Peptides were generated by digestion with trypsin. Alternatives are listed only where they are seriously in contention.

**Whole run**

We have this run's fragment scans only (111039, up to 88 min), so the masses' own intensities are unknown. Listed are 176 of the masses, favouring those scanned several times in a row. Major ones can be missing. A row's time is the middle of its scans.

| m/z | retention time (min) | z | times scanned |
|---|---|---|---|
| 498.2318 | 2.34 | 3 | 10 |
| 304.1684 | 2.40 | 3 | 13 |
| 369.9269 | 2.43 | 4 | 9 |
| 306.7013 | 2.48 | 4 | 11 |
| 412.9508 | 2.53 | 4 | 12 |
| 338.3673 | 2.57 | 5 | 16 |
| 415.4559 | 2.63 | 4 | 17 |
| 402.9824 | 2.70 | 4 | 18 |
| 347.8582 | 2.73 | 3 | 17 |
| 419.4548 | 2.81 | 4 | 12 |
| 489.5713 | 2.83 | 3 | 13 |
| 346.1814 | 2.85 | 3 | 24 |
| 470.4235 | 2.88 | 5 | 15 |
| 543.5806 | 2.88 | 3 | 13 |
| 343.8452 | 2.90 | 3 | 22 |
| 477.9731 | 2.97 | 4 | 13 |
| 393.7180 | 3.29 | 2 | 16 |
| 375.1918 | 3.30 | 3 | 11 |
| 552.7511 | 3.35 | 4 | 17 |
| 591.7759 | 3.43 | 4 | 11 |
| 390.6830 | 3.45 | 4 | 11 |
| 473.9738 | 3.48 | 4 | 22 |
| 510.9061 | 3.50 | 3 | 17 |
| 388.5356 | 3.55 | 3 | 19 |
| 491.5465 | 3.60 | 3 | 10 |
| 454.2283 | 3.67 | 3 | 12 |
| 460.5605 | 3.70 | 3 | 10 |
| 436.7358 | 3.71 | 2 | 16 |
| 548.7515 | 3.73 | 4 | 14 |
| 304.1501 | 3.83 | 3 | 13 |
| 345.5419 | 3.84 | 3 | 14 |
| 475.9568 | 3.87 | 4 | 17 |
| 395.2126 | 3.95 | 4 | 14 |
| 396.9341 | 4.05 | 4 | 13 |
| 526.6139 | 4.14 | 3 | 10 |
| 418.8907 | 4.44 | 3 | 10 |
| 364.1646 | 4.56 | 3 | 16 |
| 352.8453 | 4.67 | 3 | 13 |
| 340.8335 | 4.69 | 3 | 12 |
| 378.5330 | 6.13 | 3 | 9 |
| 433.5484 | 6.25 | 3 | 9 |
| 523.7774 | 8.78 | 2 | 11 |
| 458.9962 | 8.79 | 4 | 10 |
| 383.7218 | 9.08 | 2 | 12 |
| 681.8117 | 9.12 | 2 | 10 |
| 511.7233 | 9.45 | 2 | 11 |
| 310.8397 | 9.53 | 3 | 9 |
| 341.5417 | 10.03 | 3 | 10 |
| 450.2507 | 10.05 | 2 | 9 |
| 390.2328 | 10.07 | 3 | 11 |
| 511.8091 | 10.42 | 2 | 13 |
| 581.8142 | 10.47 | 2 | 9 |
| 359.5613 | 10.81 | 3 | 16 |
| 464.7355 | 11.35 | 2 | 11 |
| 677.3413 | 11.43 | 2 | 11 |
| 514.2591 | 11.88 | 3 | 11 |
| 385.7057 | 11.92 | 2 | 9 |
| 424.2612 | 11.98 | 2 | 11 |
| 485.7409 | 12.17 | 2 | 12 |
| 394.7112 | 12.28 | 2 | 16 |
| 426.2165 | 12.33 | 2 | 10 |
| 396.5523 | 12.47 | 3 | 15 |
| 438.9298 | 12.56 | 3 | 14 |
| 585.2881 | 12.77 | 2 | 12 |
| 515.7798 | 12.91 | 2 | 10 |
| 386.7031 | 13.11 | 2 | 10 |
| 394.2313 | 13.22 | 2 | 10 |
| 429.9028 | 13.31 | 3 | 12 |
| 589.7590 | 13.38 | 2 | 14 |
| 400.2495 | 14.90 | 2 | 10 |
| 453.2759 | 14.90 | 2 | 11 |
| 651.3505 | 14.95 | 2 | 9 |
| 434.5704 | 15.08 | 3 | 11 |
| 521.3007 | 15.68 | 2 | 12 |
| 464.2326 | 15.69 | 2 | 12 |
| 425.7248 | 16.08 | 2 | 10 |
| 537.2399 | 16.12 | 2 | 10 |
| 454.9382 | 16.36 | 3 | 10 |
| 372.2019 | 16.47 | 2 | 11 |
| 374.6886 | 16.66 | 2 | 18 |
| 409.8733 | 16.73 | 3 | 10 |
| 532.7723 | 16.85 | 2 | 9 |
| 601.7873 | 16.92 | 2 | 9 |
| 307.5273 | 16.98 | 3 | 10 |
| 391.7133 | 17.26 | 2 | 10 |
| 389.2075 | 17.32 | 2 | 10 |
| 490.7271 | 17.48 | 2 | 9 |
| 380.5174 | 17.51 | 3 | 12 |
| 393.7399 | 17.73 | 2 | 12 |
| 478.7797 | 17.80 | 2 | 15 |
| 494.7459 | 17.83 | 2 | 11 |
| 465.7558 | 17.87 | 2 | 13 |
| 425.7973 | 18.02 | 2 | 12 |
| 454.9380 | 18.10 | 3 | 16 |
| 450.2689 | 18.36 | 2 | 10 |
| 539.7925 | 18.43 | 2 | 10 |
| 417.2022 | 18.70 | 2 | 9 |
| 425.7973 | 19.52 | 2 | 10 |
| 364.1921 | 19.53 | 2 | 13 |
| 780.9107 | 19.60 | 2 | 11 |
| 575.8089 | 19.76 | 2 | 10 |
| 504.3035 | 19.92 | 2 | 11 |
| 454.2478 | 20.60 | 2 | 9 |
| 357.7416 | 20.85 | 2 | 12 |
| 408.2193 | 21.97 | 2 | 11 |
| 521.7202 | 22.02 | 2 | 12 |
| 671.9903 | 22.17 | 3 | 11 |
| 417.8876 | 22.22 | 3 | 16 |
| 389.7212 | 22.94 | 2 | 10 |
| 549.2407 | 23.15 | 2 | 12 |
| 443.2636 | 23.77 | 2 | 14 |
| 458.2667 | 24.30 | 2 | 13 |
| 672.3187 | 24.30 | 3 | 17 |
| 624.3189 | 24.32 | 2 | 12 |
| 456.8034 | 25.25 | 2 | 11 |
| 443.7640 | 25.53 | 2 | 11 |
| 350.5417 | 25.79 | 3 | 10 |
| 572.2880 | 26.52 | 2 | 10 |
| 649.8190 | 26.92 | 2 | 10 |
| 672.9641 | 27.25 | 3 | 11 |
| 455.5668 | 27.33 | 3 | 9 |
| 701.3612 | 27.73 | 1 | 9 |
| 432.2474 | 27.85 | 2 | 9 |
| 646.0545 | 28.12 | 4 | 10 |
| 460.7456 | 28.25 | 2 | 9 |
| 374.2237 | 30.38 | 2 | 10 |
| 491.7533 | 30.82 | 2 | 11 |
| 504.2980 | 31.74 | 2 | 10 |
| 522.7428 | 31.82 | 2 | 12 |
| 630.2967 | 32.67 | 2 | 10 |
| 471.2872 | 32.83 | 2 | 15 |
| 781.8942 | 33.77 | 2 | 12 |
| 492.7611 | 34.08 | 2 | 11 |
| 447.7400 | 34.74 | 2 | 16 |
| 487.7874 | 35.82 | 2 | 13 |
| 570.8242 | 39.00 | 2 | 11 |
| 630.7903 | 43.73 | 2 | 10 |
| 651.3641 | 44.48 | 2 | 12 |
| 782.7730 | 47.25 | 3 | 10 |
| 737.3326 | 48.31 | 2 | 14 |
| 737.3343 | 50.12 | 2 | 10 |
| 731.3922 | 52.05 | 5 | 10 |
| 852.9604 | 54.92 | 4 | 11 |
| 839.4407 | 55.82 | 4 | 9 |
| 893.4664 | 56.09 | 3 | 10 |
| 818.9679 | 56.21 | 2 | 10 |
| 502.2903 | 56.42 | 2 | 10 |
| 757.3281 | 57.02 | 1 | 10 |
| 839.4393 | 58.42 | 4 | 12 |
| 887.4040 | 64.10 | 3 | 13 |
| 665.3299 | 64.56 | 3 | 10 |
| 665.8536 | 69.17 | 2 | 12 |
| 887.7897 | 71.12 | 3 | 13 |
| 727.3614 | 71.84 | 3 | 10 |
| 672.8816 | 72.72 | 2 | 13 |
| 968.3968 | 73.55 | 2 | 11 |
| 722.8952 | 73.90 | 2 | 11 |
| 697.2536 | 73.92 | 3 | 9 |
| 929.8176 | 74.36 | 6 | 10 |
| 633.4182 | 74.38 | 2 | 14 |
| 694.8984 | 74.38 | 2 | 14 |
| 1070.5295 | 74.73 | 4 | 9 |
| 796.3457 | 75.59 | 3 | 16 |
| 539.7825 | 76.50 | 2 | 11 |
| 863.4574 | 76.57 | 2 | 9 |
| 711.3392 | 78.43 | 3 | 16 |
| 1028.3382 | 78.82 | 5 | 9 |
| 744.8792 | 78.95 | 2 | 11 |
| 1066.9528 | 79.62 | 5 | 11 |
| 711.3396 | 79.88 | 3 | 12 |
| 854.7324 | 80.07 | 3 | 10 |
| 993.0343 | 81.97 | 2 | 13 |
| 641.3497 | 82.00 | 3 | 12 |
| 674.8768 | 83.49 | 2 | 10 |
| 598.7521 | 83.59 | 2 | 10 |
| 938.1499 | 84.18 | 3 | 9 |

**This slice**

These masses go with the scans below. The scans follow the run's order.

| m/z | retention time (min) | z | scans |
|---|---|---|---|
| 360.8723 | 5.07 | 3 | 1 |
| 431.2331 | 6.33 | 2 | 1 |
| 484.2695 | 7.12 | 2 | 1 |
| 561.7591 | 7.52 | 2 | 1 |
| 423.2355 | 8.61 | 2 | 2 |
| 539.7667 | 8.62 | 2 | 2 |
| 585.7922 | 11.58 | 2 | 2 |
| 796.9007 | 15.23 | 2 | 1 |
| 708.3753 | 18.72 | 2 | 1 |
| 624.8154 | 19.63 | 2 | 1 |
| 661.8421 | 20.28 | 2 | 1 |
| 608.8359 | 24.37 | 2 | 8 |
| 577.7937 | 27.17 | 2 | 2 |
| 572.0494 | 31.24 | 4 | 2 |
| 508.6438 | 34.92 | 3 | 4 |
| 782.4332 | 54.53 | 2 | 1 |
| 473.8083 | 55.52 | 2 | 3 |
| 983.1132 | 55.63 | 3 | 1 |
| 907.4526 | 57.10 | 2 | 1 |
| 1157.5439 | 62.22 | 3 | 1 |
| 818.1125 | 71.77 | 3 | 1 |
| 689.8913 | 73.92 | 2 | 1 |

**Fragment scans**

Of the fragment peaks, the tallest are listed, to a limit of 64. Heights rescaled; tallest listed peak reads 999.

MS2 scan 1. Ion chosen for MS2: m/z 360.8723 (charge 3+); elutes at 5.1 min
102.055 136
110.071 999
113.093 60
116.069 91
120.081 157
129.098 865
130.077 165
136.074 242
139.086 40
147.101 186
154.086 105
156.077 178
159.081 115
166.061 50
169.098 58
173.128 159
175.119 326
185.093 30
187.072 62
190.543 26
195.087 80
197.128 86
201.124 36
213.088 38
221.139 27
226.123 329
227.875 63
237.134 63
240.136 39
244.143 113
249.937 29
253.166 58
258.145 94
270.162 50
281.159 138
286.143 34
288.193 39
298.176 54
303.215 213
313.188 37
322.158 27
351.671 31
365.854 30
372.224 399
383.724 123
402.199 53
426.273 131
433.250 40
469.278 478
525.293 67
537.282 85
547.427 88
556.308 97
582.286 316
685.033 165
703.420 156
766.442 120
Labelled peaks: 372.224 y3, 469.278 y4, 556.308 y5, 766.442 y7, 383.724 y7++, 187.072 b2, 525.293 b5, 258.145 y2-NH3
First choice: ADKPLSPPQK (confidence 0.99)

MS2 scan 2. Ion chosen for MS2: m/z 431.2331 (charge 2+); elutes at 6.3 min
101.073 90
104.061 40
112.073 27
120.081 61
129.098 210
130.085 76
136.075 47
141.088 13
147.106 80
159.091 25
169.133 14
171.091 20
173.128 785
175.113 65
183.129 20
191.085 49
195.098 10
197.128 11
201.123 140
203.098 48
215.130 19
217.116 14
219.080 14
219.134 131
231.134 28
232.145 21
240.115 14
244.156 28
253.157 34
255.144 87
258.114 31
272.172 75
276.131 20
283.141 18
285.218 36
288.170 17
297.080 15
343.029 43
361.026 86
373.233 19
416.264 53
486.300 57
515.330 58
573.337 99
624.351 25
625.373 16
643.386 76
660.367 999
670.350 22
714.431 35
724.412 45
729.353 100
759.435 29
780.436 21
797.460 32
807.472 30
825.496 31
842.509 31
Labelled peaks: 232.145 y2, 416.264 y4, 515.330 y5, 643.386 y6, 714.431 y7, 219.080 b2, 283.141 b3-CH4SO, 191.085 a2, 101.073 imm. Q
First choice: M(+15.99)AQVAIGR (confidence 0.80)

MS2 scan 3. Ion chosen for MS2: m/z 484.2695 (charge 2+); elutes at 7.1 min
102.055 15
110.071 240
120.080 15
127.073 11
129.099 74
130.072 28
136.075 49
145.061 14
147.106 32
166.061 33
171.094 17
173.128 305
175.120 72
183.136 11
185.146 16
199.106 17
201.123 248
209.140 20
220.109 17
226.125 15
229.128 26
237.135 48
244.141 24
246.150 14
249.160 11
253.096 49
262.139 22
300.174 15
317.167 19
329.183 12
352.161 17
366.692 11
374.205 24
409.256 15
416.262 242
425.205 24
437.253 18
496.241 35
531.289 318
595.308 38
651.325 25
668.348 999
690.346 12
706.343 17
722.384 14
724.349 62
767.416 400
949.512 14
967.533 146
Labelled peaks: 175.120 y1, 416.262 y4, 531.289 y5, 668.348 y6, 767.416 y7, 201.123 b2, 437.253 b4, 722.384 b7, 229.128 y2-NH3, 651.325 y6-NH3, 173.128 a2, 409.256 a4, 967.533 precursor, 209.140 internal VH-CO, 237.135 internal VH, 352.161 internal VHD, 110.071 imm. H
First choice: SLVHDGLAR (confidence 0.99)

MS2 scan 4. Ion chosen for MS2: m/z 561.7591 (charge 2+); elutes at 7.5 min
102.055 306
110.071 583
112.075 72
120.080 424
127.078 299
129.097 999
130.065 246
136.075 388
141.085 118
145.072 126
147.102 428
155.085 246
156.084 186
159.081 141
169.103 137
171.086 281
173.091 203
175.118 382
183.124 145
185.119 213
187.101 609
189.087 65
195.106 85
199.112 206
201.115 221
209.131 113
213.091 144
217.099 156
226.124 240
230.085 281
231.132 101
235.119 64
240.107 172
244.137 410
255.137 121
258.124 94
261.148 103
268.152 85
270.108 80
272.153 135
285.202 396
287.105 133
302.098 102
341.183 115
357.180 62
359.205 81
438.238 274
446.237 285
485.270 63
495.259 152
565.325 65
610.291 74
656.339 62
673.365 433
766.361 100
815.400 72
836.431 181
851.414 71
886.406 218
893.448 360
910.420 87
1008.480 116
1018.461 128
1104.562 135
Labelled peaks: 175.118 y1, 359.205 y3, 446.237 y4, 673.365 y6, 836.431 y7, 893.448 y8, 1008.480 y9, 656.339 y6-NH3, 136.075 imm. Y
First choice: NDGYNLSSPR (confidence 0.99)

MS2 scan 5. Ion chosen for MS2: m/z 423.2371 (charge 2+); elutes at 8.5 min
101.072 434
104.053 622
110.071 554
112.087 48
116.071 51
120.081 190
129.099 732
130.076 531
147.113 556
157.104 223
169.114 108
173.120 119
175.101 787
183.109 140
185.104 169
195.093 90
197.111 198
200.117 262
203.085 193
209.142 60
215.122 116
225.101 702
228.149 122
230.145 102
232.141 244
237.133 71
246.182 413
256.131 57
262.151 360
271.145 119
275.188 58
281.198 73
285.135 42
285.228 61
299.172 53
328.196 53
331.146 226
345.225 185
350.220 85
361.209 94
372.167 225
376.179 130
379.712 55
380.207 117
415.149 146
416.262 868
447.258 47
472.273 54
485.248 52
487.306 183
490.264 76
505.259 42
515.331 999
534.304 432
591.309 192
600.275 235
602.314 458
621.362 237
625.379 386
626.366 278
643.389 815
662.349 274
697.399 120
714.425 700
Labelled peaks: 232.141 y2, 345.225 y3, 416.262 y4, 515.331 y5, 643.389 y6, 714.425 y7, 203.085 b2, 331.146 b3, 328.196 y3-NH3, 626.366 y6-NH3, 697.399 y7-NH3, 299.172 internal AQV, 101.072 imm. Q, 104.053 imm. M, 112.087 imm. R-NH3
First choice: MAQVAIGR (confidence 0.99)

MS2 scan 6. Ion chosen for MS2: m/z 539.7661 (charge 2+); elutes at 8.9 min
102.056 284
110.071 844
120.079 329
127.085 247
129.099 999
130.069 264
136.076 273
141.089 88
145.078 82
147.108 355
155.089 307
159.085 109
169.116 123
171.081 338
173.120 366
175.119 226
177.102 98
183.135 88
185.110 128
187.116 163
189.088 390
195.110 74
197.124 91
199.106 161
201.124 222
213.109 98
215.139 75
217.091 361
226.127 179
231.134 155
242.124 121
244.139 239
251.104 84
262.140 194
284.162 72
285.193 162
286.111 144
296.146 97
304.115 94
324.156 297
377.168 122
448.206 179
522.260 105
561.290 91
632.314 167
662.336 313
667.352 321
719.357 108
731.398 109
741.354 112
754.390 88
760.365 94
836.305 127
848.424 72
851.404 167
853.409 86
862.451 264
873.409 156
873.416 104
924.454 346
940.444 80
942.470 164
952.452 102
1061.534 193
Labelled peaks: 262.140 y2, 377.168 y3, 448.206 y4, 561.290 y5, 662.336 y6, 862.451 y8, 304.115 b3, 189.088 a2, 102.056 imm. E
First choice: SESITIAN(+0.98)DK (confidence 0.90)

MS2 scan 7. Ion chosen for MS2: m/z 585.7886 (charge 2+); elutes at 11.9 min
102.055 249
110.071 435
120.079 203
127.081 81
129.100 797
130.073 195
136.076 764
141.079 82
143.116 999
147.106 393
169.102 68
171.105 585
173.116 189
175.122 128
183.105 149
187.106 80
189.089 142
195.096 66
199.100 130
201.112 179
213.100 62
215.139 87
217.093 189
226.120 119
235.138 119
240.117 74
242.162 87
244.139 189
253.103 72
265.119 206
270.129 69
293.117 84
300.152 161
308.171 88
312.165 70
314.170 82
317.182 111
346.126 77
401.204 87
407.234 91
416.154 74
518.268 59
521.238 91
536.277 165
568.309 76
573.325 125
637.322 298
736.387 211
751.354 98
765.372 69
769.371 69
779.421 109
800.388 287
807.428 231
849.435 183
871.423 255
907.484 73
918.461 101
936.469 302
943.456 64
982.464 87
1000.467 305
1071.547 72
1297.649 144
Labelled peaks: 407.234 y3, 536.277 y4, 637.322 y5, 800.388 y6, 871.423 y7, 1000.467 y8, 300.152 b3, 518.268 y4-H2O, 573.325 y5-CH4SO, 736.387 y6-CH4SO, 807.428 y7-CH4SO, 936.469 y8-CH4SO, 982.464 y8-H2O, 143.116 a2, 102.055 imm. E, 136.076 imm. Y
First choice: AVEAYTEM(+15.99)IK (confidence 0.99)

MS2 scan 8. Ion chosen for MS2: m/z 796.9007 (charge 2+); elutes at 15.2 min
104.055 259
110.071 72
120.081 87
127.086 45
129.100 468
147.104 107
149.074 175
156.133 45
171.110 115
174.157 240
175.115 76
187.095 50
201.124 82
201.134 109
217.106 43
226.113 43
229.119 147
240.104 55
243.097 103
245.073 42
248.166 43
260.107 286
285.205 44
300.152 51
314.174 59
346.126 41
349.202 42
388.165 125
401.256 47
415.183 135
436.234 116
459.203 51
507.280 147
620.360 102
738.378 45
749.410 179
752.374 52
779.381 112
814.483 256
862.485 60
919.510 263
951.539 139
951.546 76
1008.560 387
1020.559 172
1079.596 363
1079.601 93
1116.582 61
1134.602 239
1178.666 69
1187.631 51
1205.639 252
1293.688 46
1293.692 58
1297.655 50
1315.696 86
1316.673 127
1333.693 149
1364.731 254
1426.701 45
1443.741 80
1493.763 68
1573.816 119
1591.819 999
Labelled peaks: 436.234 y4, 507.280 y5, 620.360 y6, 749.410 y7, 862.485 y8, 919.510 y9, 1020.559 y10, 1134.602 y11, 1205.639 y12, 1333.693 y13, 260.107 b2, 388.165 b3, 459.203 b4, 1116.582 y11-H2O, 1187.631 y12-H2O, 1315.696 y13-H2O, 1316.673 y13-NH3, 1443.741 y14-H2O, 314.174 internal EIA, 104.055 imm. M
First choice: MQQANTGIEIASTTK (confidence 0.99)

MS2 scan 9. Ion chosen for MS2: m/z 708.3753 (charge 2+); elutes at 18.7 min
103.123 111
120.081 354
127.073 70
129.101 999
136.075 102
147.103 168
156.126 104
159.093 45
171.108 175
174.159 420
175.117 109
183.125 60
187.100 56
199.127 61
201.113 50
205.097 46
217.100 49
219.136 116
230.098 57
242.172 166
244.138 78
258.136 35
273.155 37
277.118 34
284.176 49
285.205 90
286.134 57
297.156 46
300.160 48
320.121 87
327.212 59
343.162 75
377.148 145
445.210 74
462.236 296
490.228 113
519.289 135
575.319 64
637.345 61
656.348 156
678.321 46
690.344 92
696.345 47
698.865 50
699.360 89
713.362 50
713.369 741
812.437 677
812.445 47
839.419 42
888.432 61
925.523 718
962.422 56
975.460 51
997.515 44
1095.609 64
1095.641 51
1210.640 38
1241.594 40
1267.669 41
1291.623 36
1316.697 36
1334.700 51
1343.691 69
Labelled peaks: 175.117 y1, 519.289 y5, 656.348 y6, 713.369 y7, 812.437 y8, 925.523 y9, 1095.641 y11, 1210.640 y12, 1267.669 y13, 205.097 b2, 320.121 b3, 377.148 b4, 490.228 b5, 696.345 y7-NH3, 462.236 a5, 698.865 precursor-H2O++, 699.360 precursor-NH3++, 343.162 internal GDGI, 120.081 imm. F
First choice: FGDGIIVGHGSTVR via the M+1 peak (confidence 0.99)

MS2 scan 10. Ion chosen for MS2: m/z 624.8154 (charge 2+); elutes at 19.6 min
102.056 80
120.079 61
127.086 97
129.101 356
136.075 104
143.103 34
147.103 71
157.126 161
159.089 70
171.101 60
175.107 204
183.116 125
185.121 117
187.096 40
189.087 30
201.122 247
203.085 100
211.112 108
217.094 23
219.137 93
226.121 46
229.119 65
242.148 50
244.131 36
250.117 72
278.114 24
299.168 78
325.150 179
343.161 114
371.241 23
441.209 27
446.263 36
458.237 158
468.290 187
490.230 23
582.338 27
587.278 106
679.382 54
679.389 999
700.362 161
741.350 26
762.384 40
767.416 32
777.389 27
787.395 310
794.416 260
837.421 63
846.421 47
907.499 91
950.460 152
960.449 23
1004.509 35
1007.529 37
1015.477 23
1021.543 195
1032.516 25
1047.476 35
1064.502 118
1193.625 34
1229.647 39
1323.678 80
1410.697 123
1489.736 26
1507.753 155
Labelled peaks: 458.237 y4, 587.278 y5, 700.362 y6, 787.395 y7, 950.460 y8, 1064.502 y9, 299.168 b3, 441.209 y4-NH3, 1047.476 y9-NH3, 102.056 imm. E, 136.075 imm. Y
First choice: ALNYSIEPADR (confidence 0.99)
Probably co-isolated: EVNLDPNPPVR/2 at m/z 625.33, with 229.119 b2, 343.161 b3, 371.241 y3, 468.290 y4, 582.338 y5, 679.389 y6, 794.416 y7, 907.499 y8, 1021.543 y9

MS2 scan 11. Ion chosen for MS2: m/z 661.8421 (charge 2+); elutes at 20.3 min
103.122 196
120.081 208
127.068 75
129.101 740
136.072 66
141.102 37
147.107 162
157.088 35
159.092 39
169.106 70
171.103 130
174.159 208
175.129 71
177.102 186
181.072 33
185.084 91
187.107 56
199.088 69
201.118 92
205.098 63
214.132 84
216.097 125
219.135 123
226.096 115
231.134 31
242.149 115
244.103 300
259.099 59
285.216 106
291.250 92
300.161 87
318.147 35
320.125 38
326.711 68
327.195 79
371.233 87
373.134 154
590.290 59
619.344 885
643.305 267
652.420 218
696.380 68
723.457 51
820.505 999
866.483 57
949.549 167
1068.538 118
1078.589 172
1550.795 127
Labelled peaks: 652.420 y6, 326.711 y6++, 723.457 y7, 820.505 y8, 949.549 y9, 1078.589 y10, 373.134 b3, 216.097 a2
First choice: NEEEPAPALPVR via the M+1 peak (confidence 0.99)

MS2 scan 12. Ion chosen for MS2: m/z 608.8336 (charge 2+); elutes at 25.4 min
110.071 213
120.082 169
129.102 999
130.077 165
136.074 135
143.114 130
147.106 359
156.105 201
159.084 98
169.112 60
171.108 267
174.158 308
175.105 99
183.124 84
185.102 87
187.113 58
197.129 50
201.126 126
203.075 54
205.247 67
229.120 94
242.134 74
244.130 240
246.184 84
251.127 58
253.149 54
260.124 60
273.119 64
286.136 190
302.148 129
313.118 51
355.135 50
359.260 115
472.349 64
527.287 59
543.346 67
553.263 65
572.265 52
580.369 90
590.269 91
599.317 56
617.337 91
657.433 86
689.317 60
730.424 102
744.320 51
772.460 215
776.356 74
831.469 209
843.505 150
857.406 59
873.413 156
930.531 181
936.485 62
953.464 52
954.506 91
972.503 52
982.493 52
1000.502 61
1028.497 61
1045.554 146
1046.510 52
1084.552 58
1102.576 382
Labelled peaks: 246.184 y2, 359.260 y3, 472.349 y4, 657.433 y6, 772.460 y7, 843.505 y8, 930.531 y9, 1045.554 y10, 1102.576 y11, 286.136 b3, 744.320 b8, 857.406 b9, 129.102 y1-H2O, 1084.552 y11-H2O, 953.464 b10-NH3
First choice: LGDSADNALLVK via the M+1 peak (confidence 0.99)

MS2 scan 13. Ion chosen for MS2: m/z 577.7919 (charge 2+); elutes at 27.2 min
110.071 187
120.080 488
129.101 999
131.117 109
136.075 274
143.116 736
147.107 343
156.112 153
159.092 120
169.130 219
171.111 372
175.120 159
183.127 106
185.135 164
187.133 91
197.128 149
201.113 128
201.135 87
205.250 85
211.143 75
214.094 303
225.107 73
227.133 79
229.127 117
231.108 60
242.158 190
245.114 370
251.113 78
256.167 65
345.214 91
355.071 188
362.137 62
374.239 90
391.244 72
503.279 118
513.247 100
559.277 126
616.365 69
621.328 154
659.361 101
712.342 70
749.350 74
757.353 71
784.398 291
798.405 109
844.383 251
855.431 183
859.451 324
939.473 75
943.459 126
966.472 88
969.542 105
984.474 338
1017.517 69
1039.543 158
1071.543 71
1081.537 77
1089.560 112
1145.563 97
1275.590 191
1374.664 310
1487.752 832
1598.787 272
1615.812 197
Compared with scan 7, the neutral mass is about 15.99 Da lighter. Moved by the same mass: that scan's y3 to 391.244, y5 to 621.328, y6 to 784.398, y7 to 855.431, y8 to 984.474.
Labelled peaks: 391.244 y3, 621.328 y5, 784.398 y6, 855.431 y7, 984.474 y8, 171.111 b2, 129.101 y1-H2O, 966.472 y8-H2O, 143.116 a2, 362.137 internal TEM, 136.075 imm. Y
First choice: AVEAYTEMIK (confidence 0.99)

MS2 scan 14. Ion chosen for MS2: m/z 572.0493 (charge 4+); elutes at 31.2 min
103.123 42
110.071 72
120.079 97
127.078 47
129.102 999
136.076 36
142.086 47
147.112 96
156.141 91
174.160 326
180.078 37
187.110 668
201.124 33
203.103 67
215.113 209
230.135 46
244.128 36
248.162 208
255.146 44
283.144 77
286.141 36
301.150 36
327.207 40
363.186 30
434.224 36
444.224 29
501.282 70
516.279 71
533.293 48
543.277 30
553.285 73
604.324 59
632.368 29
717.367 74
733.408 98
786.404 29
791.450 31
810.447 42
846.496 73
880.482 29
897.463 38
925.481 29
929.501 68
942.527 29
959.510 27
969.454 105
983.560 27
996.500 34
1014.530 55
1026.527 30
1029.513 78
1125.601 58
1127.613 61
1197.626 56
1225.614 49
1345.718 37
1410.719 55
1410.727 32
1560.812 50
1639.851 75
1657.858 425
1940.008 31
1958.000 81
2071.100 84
Labelled peaks: 147.112 y1, 248.162 y2, 363.186 y3, 434.224 y4, 533.293 y5, 632.368 y6, 733.408 y7, 846.496 y8, 983.560 y9, 1127.613 y11, 1345.718 y13, 1560.812 y15, 1657.858 y16, 553.285 y16+++, 1958.000 y19, 2071.100 y20, 129.102 y1-H2O, 1639.851 y16-H2O, 1940.008 y19-H2O, 187.110 a2, 201.124 internal TV, 286.141 internal IDG, 301.150 internal DGK, 110.071 imm. H, 120.079 imm. F
First choice: DVIDGKPTNFAGSHLTVVADTK (confidence 0.99)

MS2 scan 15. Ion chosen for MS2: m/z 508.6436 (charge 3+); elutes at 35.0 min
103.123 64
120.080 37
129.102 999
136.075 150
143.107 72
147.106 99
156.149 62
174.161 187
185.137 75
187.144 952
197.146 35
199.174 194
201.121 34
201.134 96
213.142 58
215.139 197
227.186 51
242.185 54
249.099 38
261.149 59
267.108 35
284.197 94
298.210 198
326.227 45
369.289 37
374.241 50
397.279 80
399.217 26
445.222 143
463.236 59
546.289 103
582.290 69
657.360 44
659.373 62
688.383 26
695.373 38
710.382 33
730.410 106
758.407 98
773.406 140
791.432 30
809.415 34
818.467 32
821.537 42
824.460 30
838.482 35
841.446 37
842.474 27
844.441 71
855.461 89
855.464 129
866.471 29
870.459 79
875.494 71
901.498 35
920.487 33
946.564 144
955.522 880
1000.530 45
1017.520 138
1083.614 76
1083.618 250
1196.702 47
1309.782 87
Labelled peaks: 374.241 y3, 546.289 y5, 659.373 y6, 730.410 y7, 955.522 y9, 1083.614 y10, 1196.702 y11, 1309.782 y12, 215.139 b2, 129.102 y1-H2O, 841.446 y8-NH3, 187.144 a2, 582.290 internal PQAIGD
First choice: TLIIKPQAIGDLNK (confidence 0.99)

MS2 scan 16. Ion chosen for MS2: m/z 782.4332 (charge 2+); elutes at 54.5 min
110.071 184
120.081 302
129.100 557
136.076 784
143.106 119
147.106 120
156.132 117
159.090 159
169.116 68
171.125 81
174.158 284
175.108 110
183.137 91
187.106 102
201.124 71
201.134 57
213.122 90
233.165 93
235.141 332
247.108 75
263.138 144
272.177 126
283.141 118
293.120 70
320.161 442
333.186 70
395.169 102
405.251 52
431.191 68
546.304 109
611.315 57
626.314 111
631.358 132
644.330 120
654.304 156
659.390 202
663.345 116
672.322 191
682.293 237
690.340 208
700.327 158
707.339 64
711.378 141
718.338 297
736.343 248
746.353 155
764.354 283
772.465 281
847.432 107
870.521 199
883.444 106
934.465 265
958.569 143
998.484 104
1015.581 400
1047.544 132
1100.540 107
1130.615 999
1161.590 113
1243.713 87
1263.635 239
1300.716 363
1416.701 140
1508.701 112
Labelled peaks: 333.186 y3, 546.304 y5, 659.390 y6, 772.465 y7, 958.569 y9, 1015.581 y10, 1130.615 y11, 1243.713 y12, 1300.716 y13, 263.138 b2, 320.161 b3, 235.141 a2, 136.076 imm. Y
First choice: VYGLN(+0.98)GSVLLNVSAR via the M+1 peak (confidence 0.90)

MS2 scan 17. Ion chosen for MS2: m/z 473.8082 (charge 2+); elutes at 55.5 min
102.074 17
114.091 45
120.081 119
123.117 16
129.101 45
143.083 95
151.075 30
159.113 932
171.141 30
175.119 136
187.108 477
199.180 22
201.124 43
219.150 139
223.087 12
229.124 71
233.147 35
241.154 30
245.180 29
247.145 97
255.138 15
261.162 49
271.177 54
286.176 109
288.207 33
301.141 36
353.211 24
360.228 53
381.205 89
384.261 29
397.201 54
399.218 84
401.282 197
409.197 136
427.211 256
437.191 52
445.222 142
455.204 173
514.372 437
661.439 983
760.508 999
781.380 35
Labelled peaks: 175.119 y1, 514.372 y4, 661.439 y5, 760.508 y6, 187.108 b2, 286.176 b3, 271.177 y2-NH3, 384.261 y3-NH3, 159.113 a2, 219.150 internal VF-CO, 247.145 internal VF, 261.162 internal FI, 360.228 internal VFI, 120.081 imm. F
First choice: SVVFIILR (confidence 0.99)

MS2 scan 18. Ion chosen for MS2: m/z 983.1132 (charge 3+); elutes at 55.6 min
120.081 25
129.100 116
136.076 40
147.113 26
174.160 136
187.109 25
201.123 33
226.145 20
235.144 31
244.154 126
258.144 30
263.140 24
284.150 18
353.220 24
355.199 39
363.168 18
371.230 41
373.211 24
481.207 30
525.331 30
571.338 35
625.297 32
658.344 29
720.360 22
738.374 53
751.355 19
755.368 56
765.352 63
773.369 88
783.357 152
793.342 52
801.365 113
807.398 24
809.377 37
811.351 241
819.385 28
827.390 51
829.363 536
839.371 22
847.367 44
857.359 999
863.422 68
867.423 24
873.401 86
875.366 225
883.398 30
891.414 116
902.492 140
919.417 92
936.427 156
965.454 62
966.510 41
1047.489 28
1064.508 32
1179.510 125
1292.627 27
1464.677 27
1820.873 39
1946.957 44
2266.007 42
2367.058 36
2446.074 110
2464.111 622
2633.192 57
Labelled peaks: 147.113 y1, 373.211 y3, 187.109 y3++, 658.344 y6, 773.369 y7, 936.427 y8, 1064.508 y9, 1179.510 y10, 1464.677 y13, 847.367 y15++, 263.140 b2, 625.297 b5, 738.374 b6, 867.423 b7, 355.199 y3-H2O, 755.368 y7-H2O, 919.417 y8-NH3, 720.360 b6-H2O, 235.144 a2, 120.081 imm. F, 136.076 imm. Y
First choice: VYSQFIESLDANDN(+0.98)GIDQYDADVEPK via the M+1 peak (confidence 0.75) / VYSQFIESLDAN(+0.98)DNGIDQYDADVEPK via the M+1 peak (confidence 0.10)

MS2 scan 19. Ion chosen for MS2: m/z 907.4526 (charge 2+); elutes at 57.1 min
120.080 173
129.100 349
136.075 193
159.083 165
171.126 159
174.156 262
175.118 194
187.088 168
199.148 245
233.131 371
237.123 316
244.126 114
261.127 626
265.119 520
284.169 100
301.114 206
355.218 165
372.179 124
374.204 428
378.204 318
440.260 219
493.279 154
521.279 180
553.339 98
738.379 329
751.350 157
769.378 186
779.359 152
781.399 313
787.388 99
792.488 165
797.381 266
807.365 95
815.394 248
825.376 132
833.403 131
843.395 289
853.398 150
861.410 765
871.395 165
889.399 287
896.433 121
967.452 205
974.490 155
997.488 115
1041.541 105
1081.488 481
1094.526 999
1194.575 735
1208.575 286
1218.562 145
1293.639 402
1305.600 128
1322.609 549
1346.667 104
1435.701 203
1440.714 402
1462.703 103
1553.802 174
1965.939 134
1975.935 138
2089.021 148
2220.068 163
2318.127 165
Labelled peaks: 175.118 y1, 738.379 y6, 853.398 y7, 967.452 y8, 1081.488 y9, 1194.575 y10, 1293.639 y11, 1440.714 y12, 1553.802 y13, 261.127 b2, 374.204 b3, 521.279 b4, 233.131 a2, 493.279 a4, 378.204 internal YTI, 120.080 imm. F, 136.075 imm. Y
First choice: PYLFVLNNDGYTIER (confidence 0.90)

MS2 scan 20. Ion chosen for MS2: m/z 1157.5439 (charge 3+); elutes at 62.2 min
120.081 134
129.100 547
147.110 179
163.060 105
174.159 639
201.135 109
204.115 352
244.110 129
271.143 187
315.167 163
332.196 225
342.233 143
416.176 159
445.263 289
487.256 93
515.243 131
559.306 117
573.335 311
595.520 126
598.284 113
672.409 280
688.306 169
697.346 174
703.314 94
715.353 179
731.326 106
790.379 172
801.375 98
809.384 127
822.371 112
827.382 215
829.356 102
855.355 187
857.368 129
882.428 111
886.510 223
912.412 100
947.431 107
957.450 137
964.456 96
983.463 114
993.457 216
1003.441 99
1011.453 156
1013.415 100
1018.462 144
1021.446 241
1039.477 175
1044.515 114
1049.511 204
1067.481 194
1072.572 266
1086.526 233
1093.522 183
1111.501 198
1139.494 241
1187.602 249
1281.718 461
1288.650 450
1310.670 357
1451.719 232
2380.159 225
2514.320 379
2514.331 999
Labelled peaks: 147.110 y1, 332.196 y3, 573.335 y5, 672.409 y6, 886.510 y8, 1072.572 y9, 1187.602 y10, 1288.650 y11, 1451.719 y12, 790.379 y13++, 416.176 b4, 515.243 b5, 715.353 b7, 1086.526 b10, 315.167 y3-NH3, 697.346 b7-H2O
First choice: ATQDVSLIEEEEAANYQQYTDWDVVQIQGK (confidence 0.90)

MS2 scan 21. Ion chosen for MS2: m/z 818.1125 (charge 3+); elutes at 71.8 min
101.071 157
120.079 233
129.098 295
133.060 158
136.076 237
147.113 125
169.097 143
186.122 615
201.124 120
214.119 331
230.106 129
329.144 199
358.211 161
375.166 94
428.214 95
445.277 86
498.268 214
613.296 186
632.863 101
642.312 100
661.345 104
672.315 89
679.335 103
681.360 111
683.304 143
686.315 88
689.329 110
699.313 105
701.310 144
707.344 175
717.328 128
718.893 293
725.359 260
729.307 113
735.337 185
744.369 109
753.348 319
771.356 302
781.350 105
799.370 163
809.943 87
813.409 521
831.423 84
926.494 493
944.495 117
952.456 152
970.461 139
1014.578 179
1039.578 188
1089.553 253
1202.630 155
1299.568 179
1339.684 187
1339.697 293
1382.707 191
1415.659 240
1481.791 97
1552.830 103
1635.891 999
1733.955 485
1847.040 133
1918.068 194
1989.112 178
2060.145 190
Labelled peaks: 147.113 y1, 1089.553 y10, 1202.630 y11, 1339.697 y12, 1733.955 y16, 1847.040 y17, 1918.068 y18, 1989.112 y19, 2060.145 y20, 661.345 y12-H2O++, 809.943 y15-H2O++, 375.166 b3-H2O, 214.119 internal AAA, 101.071 imm. Q, 136.076 imm. Y
First choice: YTQAAALPALIHILQNSTNDGIK (confidence 0.85)

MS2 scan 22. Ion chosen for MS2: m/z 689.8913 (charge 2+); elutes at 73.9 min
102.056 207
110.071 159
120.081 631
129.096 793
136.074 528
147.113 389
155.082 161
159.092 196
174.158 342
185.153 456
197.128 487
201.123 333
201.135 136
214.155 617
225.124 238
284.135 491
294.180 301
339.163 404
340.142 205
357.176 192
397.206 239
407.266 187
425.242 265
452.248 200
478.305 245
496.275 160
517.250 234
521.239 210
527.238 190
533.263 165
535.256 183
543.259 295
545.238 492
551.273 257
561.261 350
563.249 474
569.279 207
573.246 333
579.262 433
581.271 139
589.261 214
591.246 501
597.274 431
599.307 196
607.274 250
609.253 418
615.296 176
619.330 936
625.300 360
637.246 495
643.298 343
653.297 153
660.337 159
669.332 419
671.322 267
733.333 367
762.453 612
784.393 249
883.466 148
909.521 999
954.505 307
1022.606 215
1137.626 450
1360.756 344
Labelled peaks: 147.113 y1, 294.180 y2, 407.266 y3, 478.305 y4, 762.453 y7, 909.521 y8, 1022.606 y9, 1137.626 y10, 357.176 b3, 225.124 b2-NH3, 339.163 b3-H2O, 452.248 b4-H2O, 784.393 b7-H2O, 883.466 b8-H2O, 954.505 b9-H2O, 214.155 a2, 120.081 imm. F
First choice: QLDIFANVALFK (confidence 0.99)

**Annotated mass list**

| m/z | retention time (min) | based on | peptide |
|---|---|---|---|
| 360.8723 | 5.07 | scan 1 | ADKPLSPPQK |
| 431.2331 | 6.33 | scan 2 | M(+15.99)AQVAIGR (uncertain) |
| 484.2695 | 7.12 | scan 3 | SLVHDGLAR |
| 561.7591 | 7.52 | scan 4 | NDGYNLSSPR |
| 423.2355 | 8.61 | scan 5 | MAQVAIGR |
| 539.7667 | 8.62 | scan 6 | SESITIAN(+0.98)DK |
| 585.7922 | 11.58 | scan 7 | AVEAYTEM(+15.99)IK |
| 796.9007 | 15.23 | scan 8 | MQQANTGIEIASTTK |
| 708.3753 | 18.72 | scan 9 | FGDGIIVGHGSTVR via the M+1 peak |
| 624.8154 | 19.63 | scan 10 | ALNYSIEPADR |
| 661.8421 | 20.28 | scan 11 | NEEEPAPALPVR via the M+1 peak |
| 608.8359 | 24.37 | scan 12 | LGDSADNALLVK via the M+1 peak |
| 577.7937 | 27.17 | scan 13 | AVEAYTEMIK |
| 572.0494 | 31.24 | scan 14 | DVIDGKPTNFAGSHLTVVADTK |
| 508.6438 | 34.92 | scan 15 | TLIIKPQAIGDLNK |
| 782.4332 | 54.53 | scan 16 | VYGLN(+0.98)GSVLLNVSAR via the M+1 peak |
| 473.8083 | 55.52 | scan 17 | SVVFIILR |
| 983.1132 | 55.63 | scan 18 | VYSQFIESLDANDN(+0.98)GIDQYDADVEPK via the M+1 peak (uncertain) |
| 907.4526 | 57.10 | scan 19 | PYLFVLNNDGYTIER |
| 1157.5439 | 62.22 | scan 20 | ATQDVSLIEEEEAANYQQYTDWDVVQIQGK |
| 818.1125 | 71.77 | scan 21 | YTQAAALPALIHILQNSTNDGIK |
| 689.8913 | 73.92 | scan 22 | QLDIFANVALFK |